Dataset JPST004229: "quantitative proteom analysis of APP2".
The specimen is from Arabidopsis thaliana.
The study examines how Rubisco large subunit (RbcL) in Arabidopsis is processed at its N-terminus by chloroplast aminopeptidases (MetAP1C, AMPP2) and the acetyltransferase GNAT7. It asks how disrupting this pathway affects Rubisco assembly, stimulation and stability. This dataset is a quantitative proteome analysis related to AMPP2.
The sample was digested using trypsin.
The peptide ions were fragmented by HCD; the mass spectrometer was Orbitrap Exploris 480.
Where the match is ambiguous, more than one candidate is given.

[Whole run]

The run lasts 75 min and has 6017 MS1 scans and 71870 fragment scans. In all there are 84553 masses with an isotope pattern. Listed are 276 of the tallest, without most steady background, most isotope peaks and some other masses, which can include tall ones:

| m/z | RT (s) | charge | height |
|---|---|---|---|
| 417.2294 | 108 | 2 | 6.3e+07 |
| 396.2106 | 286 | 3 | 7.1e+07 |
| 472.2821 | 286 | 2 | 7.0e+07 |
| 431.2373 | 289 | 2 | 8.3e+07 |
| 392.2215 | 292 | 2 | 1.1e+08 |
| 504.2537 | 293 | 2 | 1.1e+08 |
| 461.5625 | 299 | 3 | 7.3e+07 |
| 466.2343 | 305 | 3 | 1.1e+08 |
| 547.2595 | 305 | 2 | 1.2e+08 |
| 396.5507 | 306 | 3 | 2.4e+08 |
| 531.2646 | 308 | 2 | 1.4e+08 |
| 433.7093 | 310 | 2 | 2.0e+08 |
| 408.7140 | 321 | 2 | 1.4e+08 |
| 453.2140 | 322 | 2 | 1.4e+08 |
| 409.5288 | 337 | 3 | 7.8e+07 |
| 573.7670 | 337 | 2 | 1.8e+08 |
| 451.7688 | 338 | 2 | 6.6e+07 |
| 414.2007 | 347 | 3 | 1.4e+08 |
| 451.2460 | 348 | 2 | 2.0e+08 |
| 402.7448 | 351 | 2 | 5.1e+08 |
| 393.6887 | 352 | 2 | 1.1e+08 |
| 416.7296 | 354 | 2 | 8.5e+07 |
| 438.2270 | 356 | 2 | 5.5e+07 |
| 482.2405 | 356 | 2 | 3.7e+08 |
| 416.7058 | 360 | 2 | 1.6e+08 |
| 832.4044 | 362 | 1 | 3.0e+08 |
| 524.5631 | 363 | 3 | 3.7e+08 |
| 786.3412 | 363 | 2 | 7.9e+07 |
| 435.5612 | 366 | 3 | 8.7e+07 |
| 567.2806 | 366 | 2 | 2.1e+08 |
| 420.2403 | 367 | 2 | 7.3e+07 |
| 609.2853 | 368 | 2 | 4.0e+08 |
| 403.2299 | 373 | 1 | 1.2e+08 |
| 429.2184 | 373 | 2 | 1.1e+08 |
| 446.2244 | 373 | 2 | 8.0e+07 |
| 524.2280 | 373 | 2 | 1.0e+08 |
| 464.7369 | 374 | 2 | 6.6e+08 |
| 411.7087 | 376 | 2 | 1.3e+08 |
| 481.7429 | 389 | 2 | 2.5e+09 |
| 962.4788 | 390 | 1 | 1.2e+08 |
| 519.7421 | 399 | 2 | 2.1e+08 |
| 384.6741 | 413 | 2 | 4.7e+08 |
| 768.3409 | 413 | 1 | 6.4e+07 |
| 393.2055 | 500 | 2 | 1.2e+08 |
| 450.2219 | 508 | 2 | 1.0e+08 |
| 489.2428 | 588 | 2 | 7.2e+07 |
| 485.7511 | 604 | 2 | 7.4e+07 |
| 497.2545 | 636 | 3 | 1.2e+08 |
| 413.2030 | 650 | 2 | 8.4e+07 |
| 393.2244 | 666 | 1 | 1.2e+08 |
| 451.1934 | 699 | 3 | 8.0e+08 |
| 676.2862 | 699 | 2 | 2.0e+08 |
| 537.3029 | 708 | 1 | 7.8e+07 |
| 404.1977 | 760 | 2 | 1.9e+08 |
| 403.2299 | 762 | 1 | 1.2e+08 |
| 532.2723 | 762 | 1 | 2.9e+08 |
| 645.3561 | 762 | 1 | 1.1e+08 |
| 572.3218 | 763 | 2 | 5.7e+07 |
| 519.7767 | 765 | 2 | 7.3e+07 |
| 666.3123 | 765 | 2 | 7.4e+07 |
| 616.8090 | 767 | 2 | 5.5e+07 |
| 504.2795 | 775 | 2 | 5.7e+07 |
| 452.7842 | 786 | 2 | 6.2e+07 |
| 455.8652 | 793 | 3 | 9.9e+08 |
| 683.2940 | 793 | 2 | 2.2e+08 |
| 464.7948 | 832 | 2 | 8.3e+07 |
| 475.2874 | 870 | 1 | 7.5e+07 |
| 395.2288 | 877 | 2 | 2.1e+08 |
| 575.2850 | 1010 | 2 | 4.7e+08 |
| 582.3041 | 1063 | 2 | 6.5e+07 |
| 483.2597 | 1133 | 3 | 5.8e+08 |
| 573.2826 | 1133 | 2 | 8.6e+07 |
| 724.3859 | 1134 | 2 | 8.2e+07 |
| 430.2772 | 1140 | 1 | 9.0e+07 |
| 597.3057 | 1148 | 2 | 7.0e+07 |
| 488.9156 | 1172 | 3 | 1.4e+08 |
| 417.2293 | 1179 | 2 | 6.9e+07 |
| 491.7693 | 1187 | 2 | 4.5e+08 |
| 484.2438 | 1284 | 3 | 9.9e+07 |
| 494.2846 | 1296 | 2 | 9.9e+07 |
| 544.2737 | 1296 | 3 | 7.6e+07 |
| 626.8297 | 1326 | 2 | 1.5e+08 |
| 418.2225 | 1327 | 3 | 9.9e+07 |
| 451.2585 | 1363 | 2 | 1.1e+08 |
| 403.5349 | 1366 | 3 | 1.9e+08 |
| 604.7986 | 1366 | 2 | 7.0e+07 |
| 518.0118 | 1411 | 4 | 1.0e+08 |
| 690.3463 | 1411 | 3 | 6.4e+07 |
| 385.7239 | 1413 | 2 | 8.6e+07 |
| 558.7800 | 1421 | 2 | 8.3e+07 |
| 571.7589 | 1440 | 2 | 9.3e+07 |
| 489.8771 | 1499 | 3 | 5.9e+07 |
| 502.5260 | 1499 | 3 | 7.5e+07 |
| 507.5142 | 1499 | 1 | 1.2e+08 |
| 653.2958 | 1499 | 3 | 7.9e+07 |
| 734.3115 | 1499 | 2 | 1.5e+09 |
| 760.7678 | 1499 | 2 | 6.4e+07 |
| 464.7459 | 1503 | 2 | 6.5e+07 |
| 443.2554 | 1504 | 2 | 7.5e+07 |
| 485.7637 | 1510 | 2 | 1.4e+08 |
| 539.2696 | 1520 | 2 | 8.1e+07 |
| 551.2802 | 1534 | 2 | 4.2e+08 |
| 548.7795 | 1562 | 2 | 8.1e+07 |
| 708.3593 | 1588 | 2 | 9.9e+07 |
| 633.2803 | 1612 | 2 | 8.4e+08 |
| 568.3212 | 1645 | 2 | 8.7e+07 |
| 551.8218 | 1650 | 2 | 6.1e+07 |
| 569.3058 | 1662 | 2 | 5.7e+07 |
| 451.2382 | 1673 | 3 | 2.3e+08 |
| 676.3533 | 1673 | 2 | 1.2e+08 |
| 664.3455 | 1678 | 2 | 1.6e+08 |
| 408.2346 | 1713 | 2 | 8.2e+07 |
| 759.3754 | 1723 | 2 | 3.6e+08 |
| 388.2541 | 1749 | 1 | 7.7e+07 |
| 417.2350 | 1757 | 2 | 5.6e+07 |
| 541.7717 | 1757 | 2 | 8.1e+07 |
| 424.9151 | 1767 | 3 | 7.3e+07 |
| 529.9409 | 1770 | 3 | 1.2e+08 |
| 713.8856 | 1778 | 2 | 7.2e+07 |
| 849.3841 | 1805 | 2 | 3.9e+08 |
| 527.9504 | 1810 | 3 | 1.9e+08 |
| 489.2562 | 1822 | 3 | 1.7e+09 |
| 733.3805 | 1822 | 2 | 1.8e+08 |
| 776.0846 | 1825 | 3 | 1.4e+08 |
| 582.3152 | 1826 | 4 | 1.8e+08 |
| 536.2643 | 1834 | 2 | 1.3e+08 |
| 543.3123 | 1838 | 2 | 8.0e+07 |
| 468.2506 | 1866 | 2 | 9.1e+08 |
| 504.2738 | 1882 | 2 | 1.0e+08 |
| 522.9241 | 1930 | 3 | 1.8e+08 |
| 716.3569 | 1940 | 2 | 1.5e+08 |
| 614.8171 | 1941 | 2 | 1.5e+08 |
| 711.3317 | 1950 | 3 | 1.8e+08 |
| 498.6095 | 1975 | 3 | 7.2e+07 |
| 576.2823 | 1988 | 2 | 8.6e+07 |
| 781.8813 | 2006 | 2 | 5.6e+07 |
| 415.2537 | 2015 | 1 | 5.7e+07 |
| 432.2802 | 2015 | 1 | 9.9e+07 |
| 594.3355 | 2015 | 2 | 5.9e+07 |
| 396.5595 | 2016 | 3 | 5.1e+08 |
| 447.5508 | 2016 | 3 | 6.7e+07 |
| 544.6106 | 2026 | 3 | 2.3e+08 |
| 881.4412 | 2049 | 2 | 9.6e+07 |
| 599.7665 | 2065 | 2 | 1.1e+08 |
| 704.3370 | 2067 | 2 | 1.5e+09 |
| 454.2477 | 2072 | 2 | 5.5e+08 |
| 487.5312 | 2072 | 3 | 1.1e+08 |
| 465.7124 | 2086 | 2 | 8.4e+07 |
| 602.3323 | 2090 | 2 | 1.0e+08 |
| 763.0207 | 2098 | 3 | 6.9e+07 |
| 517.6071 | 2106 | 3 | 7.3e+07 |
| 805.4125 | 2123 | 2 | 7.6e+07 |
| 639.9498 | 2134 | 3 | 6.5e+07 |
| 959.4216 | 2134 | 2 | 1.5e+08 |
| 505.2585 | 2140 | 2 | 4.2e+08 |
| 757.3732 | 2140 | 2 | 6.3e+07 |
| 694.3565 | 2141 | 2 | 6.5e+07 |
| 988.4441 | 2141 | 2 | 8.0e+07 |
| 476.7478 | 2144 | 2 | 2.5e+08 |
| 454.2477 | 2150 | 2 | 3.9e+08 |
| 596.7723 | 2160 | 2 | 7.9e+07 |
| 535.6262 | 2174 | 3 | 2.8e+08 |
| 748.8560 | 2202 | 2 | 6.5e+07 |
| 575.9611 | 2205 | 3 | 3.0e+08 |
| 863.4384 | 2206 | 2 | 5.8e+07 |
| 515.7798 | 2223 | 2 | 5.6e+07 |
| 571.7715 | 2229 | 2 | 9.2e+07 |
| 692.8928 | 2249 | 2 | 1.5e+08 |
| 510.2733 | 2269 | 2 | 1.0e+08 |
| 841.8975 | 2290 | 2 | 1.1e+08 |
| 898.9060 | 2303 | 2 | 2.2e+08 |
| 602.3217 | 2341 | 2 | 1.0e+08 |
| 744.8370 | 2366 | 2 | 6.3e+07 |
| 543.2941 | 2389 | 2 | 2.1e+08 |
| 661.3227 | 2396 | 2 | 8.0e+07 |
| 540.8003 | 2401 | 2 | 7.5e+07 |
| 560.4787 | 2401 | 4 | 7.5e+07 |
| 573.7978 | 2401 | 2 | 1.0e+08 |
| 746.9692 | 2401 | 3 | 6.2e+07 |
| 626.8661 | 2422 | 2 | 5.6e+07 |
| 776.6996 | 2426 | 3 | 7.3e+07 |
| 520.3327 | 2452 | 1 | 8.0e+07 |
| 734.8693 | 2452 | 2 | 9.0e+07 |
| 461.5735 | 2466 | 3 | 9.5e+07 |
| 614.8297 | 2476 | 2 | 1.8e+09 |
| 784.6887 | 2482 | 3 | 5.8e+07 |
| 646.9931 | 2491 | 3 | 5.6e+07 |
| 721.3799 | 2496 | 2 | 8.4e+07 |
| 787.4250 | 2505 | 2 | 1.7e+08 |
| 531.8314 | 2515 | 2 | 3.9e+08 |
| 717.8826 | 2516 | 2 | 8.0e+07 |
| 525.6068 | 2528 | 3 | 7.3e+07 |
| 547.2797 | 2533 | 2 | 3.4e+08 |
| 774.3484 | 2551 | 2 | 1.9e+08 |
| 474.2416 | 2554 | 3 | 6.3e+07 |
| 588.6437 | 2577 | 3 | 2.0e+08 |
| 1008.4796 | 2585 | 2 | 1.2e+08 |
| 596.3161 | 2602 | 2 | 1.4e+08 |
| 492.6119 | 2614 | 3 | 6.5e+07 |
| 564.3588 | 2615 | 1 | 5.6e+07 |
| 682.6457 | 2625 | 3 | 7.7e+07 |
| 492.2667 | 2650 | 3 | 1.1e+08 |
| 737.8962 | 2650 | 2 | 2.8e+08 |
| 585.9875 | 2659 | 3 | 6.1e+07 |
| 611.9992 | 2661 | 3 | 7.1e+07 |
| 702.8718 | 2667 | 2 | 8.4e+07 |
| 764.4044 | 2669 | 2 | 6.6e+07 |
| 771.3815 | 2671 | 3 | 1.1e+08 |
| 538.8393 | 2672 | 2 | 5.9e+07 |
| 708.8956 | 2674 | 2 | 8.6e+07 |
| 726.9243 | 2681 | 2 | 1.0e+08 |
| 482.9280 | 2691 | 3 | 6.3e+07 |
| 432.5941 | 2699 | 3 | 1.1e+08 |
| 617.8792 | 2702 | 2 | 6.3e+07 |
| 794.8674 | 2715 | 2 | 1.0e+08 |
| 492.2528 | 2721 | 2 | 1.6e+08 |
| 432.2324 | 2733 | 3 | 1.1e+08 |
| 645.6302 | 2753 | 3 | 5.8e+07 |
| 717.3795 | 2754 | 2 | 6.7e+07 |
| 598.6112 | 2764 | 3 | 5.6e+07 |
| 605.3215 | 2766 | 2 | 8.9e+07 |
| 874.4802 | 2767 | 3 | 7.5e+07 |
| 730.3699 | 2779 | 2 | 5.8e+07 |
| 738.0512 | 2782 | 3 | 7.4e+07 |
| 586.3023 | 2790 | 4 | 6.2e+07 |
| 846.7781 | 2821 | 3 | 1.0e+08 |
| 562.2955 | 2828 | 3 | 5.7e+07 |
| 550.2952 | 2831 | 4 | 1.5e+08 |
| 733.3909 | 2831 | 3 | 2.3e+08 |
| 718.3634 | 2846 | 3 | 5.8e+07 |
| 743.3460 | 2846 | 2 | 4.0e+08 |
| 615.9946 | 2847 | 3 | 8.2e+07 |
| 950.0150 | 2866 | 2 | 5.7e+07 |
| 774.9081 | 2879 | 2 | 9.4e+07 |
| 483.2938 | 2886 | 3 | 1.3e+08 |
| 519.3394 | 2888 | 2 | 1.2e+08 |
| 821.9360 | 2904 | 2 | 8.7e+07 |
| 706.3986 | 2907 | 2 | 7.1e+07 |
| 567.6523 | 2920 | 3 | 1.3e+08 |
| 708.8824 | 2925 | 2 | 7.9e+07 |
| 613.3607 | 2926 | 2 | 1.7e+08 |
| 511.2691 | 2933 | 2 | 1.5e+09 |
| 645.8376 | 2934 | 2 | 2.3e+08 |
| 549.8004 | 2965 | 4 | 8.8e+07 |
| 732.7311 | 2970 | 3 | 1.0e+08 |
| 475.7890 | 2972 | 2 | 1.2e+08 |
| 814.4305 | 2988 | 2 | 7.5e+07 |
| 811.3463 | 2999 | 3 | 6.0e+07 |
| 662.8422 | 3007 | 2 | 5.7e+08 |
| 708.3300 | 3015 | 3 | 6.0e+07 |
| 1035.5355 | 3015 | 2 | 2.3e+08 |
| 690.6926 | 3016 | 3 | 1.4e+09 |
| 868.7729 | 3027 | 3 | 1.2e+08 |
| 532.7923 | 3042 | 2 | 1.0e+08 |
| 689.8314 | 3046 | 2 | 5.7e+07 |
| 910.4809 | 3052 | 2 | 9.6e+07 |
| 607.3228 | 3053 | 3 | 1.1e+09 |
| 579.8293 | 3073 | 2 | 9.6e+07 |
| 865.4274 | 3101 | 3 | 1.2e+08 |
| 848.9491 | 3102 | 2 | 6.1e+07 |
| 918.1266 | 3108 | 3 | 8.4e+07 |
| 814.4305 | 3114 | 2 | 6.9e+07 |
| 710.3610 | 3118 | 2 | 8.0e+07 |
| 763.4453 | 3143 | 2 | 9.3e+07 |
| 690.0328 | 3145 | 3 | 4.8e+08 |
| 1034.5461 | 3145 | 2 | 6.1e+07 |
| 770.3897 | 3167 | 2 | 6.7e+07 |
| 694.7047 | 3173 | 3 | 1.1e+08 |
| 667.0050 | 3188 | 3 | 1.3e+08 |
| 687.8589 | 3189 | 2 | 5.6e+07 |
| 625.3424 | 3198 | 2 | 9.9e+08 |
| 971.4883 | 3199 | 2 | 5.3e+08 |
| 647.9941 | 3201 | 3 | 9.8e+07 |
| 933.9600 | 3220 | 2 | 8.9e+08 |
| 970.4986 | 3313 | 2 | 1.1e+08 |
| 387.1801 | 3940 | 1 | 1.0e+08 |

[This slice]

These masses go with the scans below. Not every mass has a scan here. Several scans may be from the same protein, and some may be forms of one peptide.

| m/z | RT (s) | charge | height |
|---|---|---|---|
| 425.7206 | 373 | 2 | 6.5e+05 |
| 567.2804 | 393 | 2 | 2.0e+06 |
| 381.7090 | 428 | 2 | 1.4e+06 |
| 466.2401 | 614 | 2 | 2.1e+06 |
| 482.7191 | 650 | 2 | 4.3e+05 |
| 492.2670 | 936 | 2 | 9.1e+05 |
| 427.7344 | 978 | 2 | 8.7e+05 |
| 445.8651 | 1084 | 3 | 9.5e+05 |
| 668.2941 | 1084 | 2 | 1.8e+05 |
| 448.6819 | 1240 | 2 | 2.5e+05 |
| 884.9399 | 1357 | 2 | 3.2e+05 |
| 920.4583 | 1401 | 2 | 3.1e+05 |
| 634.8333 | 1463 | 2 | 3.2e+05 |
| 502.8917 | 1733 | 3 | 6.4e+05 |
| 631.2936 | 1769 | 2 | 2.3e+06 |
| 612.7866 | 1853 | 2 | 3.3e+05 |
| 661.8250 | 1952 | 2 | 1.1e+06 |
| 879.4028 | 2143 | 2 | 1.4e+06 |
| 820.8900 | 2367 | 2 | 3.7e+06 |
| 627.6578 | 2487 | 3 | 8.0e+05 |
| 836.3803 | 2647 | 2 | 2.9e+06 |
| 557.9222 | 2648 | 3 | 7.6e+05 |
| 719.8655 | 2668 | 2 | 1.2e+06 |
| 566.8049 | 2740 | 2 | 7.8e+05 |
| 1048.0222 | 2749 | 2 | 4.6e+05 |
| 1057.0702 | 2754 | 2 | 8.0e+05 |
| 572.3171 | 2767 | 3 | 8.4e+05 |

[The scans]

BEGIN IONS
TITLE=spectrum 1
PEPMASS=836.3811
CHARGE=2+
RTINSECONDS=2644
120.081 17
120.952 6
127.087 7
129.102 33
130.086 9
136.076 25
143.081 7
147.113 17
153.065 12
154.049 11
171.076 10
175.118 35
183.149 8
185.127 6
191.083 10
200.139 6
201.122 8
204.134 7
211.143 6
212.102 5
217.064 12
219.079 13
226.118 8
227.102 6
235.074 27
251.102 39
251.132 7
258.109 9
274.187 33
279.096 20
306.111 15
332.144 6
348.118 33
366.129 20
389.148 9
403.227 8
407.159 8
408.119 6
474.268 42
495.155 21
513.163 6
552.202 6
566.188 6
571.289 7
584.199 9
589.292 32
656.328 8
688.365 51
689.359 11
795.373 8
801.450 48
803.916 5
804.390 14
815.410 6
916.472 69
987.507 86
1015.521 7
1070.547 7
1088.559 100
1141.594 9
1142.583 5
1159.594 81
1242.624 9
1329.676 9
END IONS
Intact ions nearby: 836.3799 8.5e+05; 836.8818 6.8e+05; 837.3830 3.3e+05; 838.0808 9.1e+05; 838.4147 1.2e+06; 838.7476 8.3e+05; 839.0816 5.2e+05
Peaks accounted for:
Imm-Y 136.076
y1 175.118
internal M(ox)A-CO 191.083
internal SM(ox)-H2O 217.064
internal M(ox)A 219.079
internal SM(ox) 235.074
a2 251.102
y2 274.187
b2 279.096
internal SM(ox)A 306.111
b3-H2O 348.118
b3 366.129
y3 403.227
internal SM(ox)AT 407.159
y4 474.268
b4-H2O 495.155
b4 513.163
b5-H2O 566.188
y5-H2O 571.289
b5 584.199
y5 589.292
y6 688.365
y7 801.450
y8 916.472
y9 987.507
y10-H2O 1070.547
y10 1088.559
y11-H2O 1141.594
y11-NH3 1142.583
y11 1159.594
y12-CH4SO 1242.624
Putative peptide: DYSM(ox)ATADIVDAEVR
Chance of being right: 99%

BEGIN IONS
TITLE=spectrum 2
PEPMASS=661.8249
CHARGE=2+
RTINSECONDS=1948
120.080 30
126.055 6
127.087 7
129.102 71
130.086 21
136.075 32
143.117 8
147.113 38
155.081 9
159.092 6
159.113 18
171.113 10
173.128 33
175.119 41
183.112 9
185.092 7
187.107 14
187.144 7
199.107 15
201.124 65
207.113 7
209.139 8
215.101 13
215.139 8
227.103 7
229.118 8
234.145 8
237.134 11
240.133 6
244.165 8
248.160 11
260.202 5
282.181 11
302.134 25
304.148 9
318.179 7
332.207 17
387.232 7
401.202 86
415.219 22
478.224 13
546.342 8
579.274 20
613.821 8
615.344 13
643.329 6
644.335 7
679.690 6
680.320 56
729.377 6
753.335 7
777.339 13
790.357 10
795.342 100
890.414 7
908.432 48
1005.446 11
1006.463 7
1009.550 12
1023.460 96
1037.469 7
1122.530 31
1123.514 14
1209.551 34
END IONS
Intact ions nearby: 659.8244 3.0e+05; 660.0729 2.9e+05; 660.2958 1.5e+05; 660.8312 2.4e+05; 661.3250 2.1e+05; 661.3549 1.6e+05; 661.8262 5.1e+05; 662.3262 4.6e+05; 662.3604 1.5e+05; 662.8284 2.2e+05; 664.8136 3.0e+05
Peaks accounted for:
internal SV-CO 159.113
a2 173.128
y1 175.119
b2-H2O 183.112
internal SV 187.107
b2 201.124
internal VD 215.101
internal DI 229.118
b3-H2O 282.181
internal SVD 302.134
b4 415.219
y4 478.224
y5 579.274
b6 643.329
y6 680.320
y7-H2O 777.339
y7 795.342
y8-H2O 890.414
y8 908.432
y9-H2O 1005.446
y9 1023.460
y10 1122.530
y11 1209.551
Putative peptide: LSVDIDTTSSER
Chance of being right: 99%

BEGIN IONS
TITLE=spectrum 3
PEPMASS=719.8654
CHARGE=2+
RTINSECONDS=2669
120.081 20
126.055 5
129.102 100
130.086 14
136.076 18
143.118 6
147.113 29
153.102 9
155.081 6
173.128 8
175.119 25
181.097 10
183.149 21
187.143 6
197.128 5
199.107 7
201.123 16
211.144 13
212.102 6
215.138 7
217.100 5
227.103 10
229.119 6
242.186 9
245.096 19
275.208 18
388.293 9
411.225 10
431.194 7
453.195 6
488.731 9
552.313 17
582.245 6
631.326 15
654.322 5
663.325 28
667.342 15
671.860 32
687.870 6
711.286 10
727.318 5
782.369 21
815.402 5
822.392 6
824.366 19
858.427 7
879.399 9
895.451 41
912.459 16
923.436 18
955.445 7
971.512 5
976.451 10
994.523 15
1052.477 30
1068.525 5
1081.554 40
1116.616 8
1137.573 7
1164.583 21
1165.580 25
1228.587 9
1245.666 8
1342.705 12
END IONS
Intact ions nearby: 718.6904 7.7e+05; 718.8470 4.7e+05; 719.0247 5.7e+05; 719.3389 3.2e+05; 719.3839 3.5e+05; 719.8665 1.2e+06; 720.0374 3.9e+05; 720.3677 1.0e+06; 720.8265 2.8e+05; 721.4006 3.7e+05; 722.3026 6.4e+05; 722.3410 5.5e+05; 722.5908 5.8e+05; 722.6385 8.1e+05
Peaks accounted for:
Imm-Y 136.076
y1 175.119
a2 183.149
b2 211.144
internal PM(ox)SV 431.194
y4 552.313
y11-CH4SO^2+ 631.326
y11-H2O^2+ 654.322
y11^2+ 663.325
y5 667.342
precursor-CH4SO^2+ 687.870
y6 782.369
y7 895.451
y8 994.523
y9 1081.554
y10-CH4SO 1164.583
y10-CH4SO isotope 1165.580
y10 1228.587
Putative peptide: LPM(ox)SVIDDYTIR
Chance of being right: 99%

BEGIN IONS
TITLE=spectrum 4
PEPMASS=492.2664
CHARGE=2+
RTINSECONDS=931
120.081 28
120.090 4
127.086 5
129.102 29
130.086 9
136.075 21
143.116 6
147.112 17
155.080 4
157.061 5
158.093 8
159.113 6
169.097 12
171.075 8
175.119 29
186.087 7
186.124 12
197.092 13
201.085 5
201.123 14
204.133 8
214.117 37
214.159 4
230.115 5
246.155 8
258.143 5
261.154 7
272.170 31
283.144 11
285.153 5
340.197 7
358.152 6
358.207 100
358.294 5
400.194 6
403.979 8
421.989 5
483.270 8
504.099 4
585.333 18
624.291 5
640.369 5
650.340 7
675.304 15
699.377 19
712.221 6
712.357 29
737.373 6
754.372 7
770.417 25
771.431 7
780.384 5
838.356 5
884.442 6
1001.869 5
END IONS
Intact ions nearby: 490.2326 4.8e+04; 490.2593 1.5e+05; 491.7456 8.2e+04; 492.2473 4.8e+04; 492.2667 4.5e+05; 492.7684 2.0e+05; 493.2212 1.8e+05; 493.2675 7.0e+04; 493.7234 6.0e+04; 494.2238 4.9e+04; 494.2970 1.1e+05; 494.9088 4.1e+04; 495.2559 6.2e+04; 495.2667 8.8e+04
Peaks accounted for:
internal PG-CO 127.086
y1-H2O 129.102
y1-NH3 130.086
y1 147.112
internal PG 155.080
internal NA-CO 158.093
internal NA 186.087
a2 186.124
b2-NH3 197.092
y2 204.133
b2 214.117
y3 261.154
b3 285.153
y4-H2O 340.197
y4 358.207
y7 585.333
y8 699.377
y9 770.417
Putative peptide: VNANGGLPGGK
Chance of being right: 99%

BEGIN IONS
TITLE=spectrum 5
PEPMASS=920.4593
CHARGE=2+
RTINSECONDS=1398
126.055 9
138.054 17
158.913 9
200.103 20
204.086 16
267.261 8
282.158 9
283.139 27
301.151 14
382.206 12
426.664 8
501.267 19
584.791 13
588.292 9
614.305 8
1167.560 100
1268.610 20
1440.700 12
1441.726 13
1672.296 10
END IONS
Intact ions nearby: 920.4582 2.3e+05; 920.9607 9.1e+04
Peaks accounted for:
b2 200.103
b3-H2O 283.139
b3 301.151
b4-H2O 382.206
b5 501.267
y5 588.292
y11 1167.560
y12 1268.610
y14 1440.700
Putative peptide: AQTVTATPPANEASPEQK
Chance of being right: 90%

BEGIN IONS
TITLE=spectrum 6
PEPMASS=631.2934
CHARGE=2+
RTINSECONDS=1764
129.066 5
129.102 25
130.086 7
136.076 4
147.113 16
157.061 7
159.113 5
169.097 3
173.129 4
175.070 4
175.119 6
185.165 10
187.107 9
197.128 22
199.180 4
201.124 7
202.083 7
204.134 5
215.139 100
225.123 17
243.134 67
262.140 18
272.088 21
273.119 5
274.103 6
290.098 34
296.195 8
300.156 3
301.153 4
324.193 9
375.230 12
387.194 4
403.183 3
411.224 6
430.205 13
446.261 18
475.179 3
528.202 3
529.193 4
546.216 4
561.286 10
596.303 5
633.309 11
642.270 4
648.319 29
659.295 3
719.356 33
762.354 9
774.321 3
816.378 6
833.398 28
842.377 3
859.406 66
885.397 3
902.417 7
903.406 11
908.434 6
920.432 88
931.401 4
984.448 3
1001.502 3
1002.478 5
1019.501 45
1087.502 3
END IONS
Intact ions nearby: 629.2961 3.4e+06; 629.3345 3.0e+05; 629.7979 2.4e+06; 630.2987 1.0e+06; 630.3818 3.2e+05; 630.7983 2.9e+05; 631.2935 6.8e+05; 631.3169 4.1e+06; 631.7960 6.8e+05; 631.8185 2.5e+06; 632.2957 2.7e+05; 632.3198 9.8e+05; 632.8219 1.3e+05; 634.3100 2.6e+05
Peaks accounted for:
b2-H2O 157.061
b2 175.070
y1 175.119
b3-H2O 272.088
b3 290.098
b4 403.183
y7^2+ 430.205
y5 633.309
y6 762.354
y7-NH3 842.377
y7 859.406
y9 1087.502
Putative peptide: SSDLPEGSQWR
Chance of being right: 99%
Likely interfering peptide: ELVSNASDALDK/2 at m/z 631.32, with y1 147.113, b2 243.134, y2 262.140, y4 446.261, y5 561.286, y6 648.319, y7 719.356, b8 816.378, y8 833.398, y9 920.432, y10 1019.501

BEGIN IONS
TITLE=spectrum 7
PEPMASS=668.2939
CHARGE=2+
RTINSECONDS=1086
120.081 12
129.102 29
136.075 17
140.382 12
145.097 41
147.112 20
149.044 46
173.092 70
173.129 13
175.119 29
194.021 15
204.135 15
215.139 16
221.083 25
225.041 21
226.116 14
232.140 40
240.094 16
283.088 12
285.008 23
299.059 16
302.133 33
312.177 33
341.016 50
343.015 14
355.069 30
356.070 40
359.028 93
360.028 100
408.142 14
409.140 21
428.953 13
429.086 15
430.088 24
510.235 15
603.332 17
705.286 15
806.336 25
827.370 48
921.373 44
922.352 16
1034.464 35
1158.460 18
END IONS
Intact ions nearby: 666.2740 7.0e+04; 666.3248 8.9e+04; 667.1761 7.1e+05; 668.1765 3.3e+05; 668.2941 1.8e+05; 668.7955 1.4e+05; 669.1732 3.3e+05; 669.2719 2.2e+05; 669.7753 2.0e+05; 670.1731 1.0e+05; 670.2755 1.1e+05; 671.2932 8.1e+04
Peaks accounted for:
Imm-Y 136.075
a2 145.097
b2 173.092
y1 175.119
b3 302.133
y2 312.177
y5 705.286
y6 806.336
y7 921.373
y8 1034.464
Putative peptide: TAEIDTYDDHR
Chance of being right: 99%

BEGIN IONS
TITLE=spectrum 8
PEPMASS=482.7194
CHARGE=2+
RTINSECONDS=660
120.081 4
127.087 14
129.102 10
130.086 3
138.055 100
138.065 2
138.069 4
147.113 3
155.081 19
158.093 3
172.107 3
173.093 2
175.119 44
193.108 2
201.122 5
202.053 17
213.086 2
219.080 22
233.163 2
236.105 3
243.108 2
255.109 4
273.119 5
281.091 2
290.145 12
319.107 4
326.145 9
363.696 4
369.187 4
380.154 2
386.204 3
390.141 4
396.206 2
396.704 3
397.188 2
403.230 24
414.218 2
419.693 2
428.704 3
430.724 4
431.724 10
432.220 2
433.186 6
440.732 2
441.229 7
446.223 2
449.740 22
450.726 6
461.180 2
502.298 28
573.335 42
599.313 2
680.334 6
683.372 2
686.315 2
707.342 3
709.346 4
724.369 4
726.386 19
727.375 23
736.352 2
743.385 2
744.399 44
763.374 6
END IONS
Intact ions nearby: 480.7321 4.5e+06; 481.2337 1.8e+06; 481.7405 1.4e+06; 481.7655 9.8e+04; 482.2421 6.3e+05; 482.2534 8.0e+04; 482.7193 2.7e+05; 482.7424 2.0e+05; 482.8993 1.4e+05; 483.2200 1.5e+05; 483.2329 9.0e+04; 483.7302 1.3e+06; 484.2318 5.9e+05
Peaks accounted for:
y1-NH3 158.093
y1 175.119
y2-NH3 273.119
y2 290.145
y3-NH3 386.204
y3 403.230
y5 680.334
y6-CH4SO 763.374
Putative peptide: HM(ox)YNLDR
Chance of being right: 95%

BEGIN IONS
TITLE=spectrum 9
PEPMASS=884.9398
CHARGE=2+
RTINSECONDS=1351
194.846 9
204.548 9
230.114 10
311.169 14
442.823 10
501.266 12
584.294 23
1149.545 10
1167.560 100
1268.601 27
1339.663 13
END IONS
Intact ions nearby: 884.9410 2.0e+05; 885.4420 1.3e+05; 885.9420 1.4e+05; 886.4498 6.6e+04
Peaks accounted for:
b2 230.114
b3-H2O 311.169
b5 501.266
y11^2+ 584.294
y11-H2O 1149.545
y11 1167.560
b13 1268.601
y13 1339.663
Putative peptide: QTVTATPPANEASPEQK
Chance of being right: 90%

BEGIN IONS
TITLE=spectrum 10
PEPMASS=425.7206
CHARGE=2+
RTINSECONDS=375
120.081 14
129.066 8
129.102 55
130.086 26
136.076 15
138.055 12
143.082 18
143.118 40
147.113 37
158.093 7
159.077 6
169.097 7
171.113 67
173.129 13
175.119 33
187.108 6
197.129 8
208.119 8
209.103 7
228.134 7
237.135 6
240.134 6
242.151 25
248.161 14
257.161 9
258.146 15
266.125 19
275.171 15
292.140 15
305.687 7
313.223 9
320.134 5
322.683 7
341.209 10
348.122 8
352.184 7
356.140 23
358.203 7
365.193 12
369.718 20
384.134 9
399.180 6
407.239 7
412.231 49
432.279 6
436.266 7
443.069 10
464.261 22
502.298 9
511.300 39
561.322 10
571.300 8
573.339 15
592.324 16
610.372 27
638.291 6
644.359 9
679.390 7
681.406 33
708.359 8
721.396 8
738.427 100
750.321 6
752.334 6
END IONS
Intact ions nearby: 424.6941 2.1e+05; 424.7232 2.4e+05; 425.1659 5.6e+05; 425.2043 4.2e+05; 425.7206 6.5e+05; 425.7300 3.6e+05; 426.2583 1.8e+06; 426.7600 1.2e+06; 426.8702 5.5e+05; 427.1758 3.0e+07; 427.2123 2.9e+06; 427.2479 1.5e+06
Peaks accounted for:
y1-H2O 129.102
y1-NH3 130.086
b2 143.082
y1 147.113
y2 248.161
y4 432.279
y5 561.322
y6-CH4SO 644.359
y6 708.359
Putative peptide: AAM(ox)EAITK
Chance of being right: 90%
Likely interfering peptide: LGAVVHQK/2 at m/z 426.26, with b2 171.113, b3 242.151, y2 275.171, y3 412.231, y4 511.300, y6 681.406, y7 738.427

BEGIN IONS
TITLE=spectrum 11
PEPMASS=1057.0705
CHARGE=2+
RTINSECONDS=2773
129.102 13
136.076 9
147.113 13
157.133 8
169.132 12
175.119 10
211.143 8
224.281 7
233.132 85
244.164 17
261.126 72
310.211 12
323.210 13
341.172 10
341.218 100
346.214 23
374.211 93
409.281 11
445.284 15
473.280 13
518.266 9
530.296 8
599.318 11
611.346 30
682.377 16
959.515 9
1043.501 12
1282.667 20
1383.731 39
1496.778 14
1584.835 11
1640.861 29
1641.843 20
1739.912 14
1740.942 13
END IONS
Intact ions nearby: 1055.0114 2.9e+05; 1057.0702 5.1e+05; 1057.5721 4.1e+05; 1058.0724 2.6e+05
Peaks accounted for:
y1-H2O 129.102
y1 147.113
a2 233.132
y2 244.164
b2 261.126
b3-CH4SO 310.211
y3 341.218
a3 346.214
b3 374.211
b4-CH4SO 409.281
a4 445.284
b4 473.280
b5 530.296
b6-H2O 599.318
y6 611.346
y7 682.377
y13 1282.667
y14 1383.731
y15 1496.778
y17 1640.861
y18 1739.912
Putative peptide: M(ox)IIVGSITGNTNTLAGNVPPK
Chance of being right: 99%

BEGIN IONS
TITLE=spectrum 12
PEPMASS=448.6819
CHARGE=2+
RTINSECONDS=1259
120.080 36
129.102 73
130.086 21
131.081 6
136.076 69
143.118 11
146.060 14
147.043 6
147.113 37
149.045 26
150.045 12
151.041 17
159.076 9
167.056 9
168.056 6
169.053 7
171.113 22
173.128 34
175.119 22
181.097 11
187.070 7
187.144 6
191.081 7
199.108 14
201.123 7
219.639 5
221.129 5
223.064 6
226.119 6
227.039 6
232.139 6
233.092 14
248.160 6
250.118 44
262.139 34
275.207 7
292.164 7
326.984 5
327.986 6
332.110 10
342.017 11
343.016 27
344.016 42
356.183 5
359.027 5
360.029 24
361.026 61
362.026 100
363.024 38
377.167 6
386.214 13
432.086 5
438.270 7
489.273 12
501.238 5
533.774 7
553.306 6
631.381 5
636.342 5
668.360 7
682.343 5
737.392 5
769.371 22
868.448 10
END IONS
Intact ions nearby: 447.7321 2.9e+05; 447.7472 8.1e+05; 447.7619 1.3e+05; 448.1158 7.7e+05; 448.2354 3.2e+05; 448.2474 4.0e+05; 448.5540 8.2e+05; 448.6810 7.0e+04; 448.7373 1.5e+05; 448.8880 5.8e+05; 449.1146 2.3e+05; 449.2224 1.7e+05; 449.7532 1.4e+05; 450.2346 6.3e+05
Peaks accounted for: -
Putative peptide: unknown

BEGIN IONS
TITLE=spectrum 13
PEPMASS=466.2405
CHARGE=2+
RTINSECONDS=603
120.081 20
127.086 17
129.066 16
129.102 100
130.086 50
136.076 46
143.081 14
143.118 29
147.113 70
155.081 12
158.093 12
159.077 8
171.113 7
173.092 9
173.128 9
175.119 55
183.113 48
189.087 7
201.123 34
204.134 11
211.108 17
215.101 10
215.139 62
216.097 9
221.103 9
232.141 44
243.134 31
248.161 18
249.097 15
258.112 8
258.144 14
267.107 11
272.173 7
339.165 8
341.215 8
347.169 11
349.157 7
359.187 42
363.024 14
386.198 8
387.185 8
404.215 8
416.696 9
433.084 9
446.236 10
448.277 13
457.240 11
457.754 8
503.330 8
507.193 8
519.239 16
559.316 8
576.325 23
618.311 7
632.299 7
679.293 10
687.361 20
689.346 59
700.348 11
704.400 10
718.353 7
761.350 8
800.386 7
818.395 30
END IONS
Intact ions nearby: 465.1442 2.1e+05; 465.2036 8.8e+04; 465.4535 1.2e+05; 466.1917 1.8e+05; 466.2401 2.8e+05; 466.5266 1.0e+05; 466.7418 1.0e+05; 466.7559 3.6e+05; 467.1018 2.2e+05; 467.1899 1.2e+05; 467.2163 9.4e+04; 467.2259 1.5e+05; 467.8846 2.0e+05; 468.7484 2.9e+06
Peaks accounted for:
y1-H2O 129.102
y1-NH3 130.086
y1 147.113
a2 215.139
b2 243.134
y2-H2O 258.144
y3-NH3 387.185
y3 404.215
precursor-H2O^2+ 457.240
y4 519.239
y5 618.311
y6 689.346
y7-H2O 800.386
y7 818.395
Putative peptide: IEAVDQEK
Chance of being right: 99%

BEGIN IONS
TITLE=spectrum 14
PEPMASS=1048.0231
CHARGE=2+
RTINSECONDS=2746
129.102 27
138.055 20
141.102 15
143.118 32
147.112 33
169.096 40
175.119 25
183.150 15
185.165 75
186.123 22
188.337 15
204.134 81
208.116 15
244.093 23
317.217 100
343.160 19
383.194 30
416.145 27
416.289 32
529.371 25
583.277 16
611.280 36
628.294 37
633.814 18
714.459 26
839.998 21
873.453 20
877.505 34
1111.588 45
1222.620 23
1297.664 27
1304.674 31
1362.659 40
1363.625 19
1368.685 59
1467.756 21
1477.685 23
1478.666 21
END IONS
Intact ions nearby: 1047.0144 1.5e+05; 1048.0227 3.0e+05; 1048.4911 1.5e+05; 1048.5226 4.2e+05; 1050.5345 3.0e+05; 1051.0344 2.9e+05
Peaks accounted for:
y1-H2O 129.102
y1 147.112
a2 185.165
y2-H2O 186.123
y2 204.134
internal NE 244.093
y3 317.217
internal NEV 343.160
internal GDNE 416.145
y4 416.289
y5 529.371
b6 628.294
y7 714.459
y8 877.505
y10 1111.588
y11-NH3 1222.620
y12 1368.685
y13 1467.756
Putative peptide: VIGDNEVEQSM(ox)YGQLVLGK
Chance of being right: 99%

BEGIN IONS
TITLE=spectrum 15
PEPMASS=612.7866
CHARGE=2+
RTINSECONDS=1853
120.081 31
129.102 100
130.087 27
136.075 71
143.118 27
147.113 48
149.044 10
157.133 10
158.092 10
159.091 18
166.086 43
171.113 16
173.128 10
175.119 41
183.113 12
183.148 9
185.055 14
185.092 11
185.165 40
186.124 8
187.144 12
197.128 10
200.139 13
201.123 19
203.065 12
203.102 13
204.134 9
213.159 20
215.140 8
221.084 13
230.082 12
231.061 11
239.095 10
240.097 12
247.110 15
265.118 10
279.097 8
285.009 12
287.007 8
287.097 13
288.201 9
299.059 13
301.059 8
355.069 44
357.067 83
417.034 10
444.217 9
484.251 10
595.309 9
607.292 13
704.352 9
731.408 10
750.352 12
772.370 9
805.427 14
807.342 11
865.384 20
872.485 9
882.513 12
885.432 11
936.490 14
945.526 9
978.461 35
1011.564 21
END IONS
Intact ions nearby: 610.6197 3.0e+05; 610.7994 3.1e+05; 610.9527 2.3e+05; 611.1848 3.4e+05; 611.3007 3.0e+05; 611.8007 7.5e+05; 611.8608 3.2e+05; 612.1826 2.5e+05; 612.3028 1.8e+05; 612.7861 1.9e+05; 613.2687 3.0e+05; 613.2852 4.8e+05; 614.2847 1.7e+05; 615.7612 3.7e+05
Peaks accounted for:
y1-NH3 158.092
Imm-W 159.091
y1 175.119
b2-CH4SO 183.113
b2 247.110
y6 750.352
y7 865.384
y8 978.461
Putative peptide: VM(ox)IDTWSSNR
Chance of being right: 90%

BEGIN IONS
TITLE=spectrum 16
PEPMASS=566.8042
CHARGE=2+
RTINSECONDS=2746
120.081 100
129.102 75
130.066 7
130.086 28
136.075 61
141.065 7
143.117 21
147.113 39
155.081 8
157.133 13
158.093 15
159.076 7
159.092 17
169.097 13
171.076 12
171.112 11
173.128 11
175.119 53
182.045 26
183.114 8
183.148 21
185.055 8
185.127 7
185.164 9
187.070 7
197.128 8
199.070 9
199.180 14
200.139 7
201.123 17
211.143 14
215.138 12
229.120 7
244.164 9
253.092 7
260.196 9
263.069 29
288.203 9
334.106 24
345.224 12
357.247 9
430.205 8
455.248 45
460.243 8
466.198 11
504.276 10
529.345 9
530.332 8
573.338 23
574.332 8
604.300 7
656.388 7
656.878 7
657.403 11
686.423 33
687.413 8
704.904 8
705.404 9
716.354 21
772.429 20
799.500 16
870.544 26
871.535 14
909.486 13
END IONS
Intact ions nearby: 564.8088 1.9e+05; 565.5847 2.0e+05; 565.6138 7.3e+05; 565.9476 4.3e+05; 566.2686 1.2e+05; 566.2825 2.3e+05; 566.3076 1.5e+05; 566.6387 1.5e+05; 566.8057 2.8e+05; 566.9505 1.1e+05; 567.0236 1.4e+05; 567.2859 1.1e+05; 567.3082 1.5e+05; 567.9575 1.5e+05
Peaks accounted for:
y1-NH3 158.093
y1 175.119
b2-CH4SO 199.070
b2 263.069
b3 334.106
y3 345.224
y4 460.243
y5 573.338
y6 686.423
y7 799.500
y8 870.544
Putative peptide: DM(ox)ALILDVAR
Chance of being right: 99%

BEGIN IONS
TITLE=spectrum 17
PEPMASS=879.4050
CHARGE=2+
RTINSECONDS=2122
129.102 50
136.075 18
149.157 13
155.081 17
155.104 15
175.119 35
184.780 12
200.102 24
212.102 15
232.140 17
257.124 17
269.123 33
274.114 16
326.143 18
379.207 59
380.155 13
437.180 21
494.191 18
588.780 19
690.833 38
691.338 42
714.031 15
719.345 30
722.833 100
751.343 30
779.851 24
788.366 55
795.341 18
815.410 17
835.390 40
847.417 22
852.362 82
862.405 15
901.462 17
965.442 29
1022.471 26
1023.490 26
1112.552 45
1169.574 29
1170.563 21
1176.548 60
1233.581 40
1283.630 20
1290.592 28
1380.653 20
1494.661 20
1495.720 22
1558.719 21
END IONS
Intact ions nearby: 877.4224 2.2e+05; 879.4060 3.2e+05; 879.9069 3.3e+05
Peaks accounted for:
internal GP 155.081
y1 175.119
b2 200.102
internal GGP 212.102
y2 232.140
b3 257.124
internal GGPG 269.123
y3 379.207
y12^2+ 588.780
y16-CH4SO^2+ 690.833
y16-CH4SO^2+ isotope 691.338
y17-CH4SO^2+ 719.345
y16^2+ 722.833
y17^2+ 751.343
y18^2+ 779.851
y8-CH4SO 788.366
y7 795.341
y19-NH3^2+ 835.390
y8 852.362
y9 965.442
y10 1022.471
y12-CH4SO 1112.552
y13-CH4SO 1169.574
y12 1176.548
y13 1233.581
y14 1290.592
y18 1558.719
Putative peptide: AQGGPGGGPGGLGGPM(ox)DFGR
Chance of being right: 99%

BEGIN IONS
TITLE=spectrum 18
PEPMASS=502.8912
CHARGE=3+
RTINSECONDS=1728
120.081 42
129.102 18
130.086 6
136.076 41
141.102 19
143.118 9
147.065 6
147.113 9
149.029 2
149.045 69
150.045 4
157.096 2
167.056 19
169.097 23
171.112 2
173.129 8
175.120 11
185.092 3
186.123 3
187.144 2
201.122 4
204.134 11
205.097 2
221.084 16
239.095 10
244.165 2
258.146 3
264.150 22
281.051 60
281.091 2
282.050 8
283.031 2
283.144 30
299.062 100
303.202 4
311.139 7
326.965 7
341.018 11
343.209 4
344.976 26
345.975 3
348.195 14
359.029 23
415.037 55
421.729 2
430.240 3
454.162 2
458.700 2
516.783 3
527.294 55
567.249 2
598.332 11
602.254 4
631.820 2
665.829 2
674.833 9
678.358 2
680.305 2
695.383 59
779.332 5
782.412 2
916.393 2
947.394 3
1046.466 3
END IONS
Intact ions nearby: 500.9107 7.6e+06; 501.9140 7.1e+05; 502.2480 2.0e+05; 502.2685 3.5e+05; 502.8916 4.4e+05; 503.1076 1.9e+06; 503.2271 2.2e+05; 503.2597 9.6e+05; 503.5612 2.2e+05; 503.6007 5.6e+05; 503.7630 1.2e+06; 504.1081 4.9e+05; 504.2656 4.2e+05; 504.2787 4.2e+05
Peaks accounted for:
Imm-F 120.081
y1 175.120
b2 205.097
y7^2+ 458.700
y10^2+ 602.254
y12^2+ 680.305
y6 779.332
y7 916.393
Putative peptide: FGVSAEHSESWDR
Chance of being right: 90%
Likely interfering peptide: YFPAPSPAR/2 at m/z 503.26, with b2 311.139, y3 343.209, y4 430.240, y5 527.294, y6 598.332, y7 695.383

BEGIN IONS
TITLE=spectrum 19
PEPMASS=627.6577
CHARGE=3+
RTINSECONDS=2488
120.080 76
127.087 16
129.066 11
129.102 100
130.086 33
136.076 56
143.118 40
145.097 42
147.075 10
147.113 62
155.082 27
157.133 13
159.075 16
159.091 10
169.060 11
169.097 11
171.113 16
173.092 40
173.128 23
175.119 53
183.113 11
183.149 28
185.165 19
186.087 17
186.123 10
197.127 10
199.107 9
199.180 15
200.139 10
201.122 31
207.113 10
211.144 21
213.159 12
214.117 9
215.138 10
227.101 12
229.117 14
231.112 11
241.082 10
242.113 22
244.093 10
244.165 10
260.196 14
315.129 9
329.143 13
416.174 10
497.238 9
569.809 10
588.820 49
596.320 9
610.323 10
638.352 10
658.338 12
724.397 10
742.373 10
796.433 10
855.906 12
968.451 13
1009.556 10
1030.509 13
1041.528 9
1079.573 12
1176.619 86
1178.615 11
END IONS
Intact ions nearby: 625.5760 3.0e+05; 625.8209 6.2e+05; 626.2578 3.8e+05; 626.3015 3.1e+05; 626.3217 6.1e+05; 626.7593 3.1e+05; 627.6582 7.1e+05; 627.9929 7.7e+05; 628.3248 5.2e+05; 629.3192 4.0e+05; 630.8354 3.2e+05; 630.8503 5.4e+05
Peaks accounted for:
Imm-F 120.080
y1-H2O 129.102
y1-NH3 130.086
a2 145.097
y1 147.113
b2-H2O 155.082
b2 173.092
b3-H2O 242.113
y2 260.196
b4-H2O 329.143
b5-H2O 416.174
y10^2+ 588.820
y11^2+ 638.352
y13^2+ 724.397
y9 1079.573
y10 1176.619
Putative peptide: ATSSSATVPSLDKNDFLK
Chance of being right: 90%

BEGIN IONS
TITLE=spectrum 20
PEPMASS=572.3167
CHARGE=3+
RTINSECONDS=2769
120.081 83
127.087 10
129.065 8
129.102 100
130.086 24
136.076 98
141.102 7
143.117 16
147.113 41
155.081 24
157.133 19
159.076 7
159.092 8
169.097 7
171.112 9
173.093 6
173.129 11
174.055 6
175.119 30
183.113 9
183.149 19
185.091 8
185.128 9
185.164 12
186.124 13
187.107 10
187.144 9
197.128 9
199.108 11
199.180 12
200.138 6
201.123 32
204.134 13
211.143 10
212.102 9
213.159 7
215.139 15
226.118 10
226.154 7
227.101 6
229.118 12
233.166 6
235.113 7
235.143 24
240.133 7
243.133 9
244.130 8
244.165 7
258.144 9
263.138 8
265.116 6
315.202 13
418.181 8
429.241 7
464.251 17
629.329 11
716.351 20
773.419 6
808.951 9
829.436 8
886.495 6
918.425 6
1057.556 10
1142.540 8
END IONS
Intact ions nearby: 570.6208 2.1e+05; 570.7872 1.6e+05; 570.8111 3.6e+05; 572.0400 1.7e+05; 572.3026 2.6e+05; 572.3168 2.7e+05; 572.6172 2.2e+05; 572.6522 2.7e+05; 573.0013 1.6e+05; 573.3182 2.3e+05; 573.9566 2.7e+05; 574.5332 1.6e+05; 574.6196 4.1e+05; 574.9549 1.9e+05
Peaks accounted for:
y1-H2O 129.102
y1-NH3 130.086
Imm-Y 136.076
y1 147.113
y2-H2O 200.138
y2-NH3 201.123
a2 235.143
b2 263.138
y3 315.202
y4 429.241
y6 629.329
y7 716.351
b7 773.419
y8 829.436
b8 886.495
y10 1057.556
Putative peptide: VYGPIKDLLSAENPAK
Chance of being right: 99%

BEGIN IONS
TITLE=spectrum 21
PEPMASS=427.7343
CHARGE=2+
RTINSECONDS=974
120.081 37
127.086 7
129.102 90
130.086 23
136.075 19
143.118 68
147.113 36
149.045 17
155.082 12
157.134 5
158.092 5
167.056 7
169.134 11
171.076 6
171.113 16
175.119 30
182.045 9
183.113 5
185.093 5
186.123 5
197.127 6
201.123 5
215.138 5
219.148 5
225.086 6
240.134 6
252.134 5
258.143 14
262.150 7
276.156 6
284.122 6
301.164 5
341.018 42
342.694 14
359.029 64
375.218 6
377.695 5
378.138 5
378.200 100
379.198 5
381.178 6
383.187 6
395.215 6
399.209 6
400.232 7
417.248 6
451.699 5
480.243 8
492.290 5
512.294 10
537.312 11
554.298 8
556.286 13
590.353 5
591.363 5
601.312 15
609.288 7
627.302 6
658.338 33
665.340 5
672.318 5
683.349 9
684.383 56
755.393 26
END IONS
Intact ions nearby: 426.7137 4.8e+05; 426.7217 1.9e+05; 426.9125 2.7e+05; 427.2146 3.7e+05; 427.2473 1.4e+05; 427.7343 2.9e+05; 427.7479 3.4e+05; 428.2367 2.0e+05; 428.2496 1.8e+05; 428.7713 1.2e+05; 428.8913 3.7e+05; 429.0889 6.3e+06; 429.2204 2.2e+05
Peaks accounted for:
y1-H2O 129.102
y1-NH3 130.086
y1 147.113
a2 169.134
b2 197.127
internal PGP 252.134
y2-H2O 258.143
y2 276.156
internal GPE 284.122
y5^2+ 301.164
y3 375.218
y7^2+ 378.200
internal PGPE 381.178
b5 480.243
y5 601.312
internal PGPEVE 609.288
y6 658.338
y7 755.393
Putative peptide: VPGPEVEK
Chance of being right: 99%

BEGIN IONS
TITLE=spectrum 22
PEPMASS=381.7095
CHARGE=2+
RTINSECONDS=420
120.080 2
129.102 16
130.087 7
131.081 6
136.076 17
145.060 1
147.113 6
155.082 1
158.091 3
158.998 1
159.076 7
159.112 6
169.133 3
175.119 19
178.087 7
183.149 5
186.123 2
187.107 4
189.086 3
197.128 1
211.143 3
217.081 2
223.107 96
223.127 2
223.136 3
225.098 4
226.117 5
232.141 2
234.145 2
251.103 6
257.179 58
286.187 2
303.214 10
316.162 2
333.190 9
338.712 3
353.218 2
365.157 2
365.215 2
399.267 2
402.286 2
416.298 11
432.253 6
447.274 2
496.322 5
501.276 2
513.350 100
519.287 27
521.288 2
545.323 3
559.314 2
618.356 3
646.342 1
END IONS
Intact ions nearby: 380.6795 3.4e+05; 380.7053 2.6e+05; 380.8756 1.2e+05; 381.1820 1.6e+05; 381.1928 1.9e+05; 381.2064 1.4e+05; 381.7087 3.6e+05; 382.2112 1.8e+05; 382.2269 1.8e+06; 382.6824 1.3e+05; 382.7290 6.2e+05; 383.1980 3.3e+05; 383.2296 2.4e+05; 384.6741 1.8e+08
Peaks accounted for:
b2 145.060
y1-NH3 158.091
y1 175.119
b3-H2O 226.117
y2 232.141
y3-NH3 316.162
y3 333.190
y4 432.253
y5-H2O 501.276
y5 519.287
y6 618.356
Putative peptide: GSVSVTGR
Chance of being right: 99%

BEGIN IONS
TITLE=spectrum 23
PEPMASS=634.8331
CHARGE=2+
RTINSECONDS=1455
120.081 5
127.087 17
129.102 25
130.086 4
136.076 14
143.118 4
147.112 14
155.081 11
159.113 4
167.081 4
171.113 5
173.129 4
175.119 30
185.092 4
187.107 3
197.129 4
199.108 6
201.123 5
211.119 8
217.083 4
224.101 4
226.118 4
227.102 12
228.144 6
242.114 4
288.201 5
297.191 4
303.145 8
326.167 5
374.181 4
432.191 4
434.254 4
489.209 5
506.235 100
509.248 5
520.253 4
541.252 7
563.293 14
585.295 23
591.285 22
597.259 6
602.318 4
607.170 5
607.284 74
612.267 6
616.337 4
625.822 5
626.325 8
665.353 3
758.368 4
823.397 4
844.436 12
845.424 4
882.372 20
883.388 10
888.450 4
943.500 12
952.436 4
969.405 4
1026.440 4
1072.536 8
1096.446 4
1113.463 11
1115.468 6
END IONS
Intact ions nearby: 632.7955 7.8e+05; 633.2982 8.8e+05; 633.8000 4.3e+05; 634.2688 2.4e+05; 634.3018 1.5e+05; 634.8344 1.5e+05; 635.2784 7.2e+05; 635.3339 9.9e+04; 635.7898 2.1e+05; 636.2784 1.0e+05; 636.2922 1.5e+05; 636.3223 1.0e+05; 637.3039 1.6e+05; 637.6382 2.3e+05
Peaks accounted for:
y1 175.119
b2 197.129
y2 288.201
b3 326.167
y10^2+ 585.295
y5 602.318
precursor-H2O^2+ 625.822
precursor-NH3^2+ 626.325
y7 844.436
y8 943.500
y9 1072.536
Putative peptide: VPEVNQQGEIR
Chance of being right: 99%

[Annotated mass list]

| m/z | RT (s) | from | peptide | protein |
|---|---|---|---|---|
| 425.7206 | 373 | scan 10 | AAM(ox)EAITK | phosphoglucomutase (alpha-D-glucose-1,6-bisphosphate-dependent) (A0A1P8BGI7) |
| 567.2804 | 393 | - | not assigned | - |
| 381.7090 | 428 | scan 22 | GSVSVTGR | At4g24830 |
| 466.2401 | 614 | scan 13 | IEAVDQEK | Bet v I/Major latex protein domain-containing protein (A0A5S9VMU6) |
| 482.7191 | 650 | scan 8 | HM(ox)YNLDR | SLL1 protein (A0A178WMI2) |
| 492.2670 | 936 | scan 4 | VNANGGLPGGK | At2g45300 |
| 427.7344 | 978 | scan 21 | VPGPEVEK | NIT2 |
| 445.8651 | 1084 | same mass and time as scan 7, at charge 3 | TAEIDTYDDHR | At2g45300 |
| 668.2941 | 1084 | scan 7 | TAEIDTYDDHR | At2g45300 |
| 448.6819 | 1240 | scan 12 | not assigned | - |
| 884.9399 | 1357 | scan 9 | QTVTATPPANEASPEQK | PORC |
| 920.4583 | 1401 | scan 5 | AQTVTATPPANEASPEQK | PORC |
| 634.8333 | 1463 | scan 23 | VPEVNQQGEIR | COI1 |
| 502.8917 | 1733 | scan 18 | FGVSAEHSESWDR | a variant or close relative of At2g45300 |
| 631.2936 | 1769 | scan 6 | SSDLPEGSQWR | FTSH1 |
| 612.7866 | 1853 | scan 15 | VM(ox)IDTWSSNR | At5g45170 (Q6NMA9) |
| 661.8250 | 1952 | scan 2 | LSVDIDTTSSER | At5g45170 (Q6NMA9) |
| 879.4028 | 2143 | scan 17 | AQGGPGGGPGGLGGPM(ox)DFGR | FTSH1 |
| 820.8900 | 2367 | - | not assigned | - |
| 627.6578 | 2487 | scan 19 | ATSSSATVPSLDKNDFLK | phosphoglucomutase (alpha-D-glucose-1,6-bisphosphate-dependent) (A0A1P8BGI7) |
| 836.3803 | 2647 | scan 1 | DYSM(ox)ATADIVDAEVR | FTSH1 |
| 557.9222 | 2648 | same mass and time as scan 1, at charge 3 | DYSM(ox)ATADIVDAEVR | FTSH1 |
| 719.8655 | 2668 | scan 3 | LPM(ox)SVIDDYTIR | ndhI |
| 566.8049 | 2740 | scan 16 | DM(ox)ALILDVAR | PCS1 (or a close relative) |
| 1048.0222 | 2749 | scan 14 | VIGDNEVEQSM(ox)YGQLVLGK | At5g45170 (Q6NMA9) |
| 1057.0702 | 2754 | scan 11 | M(ox)IIVGSITGNTNTLAGNVPPK | PORC |
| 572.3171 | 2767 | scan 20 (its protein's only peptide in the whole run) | VYGPIKDLLSAENPAK | At1g03400 (rests on one peptide) |

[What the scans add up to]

- Scans 1, 6 and 17: 3 peptides of ATP-dependent zinc metalloprotease FTSH 1, chloroplastic (FTSH1, Q39102). These scans cover residues 125-135, 227-246 and 649-663 of its 716 residues.
- Scans 2, 14 and 15: 3 peptides of At5g45170 (At5g45170, Q6NMA9). These scans cover residues 88-97, 227-245 and 280-291 of its 372 residues.
- Scans 4, 7 and 18: 3 peptides of 3-phosphoshikimate 1-carboxyvinyltransferase, chloroplastic (At2g45300, P05466) or of its close relatives.
- Scans 5, 9 and 11: 3 peptides of Protochlorophyllide reductase C, chloroplastic (PORC, O48741). These scans cover residues 67-84 and 224-244 of its 401 residues.
- Scans 10 and 19: 2 peptides of phosphoglucomutase (alpha-D-glucose-1,6-bisphosphate-dependent) (At5g17530, A0A1P8BGI7). These scans cover residues 75-92 and 338-345 of its 638 residues.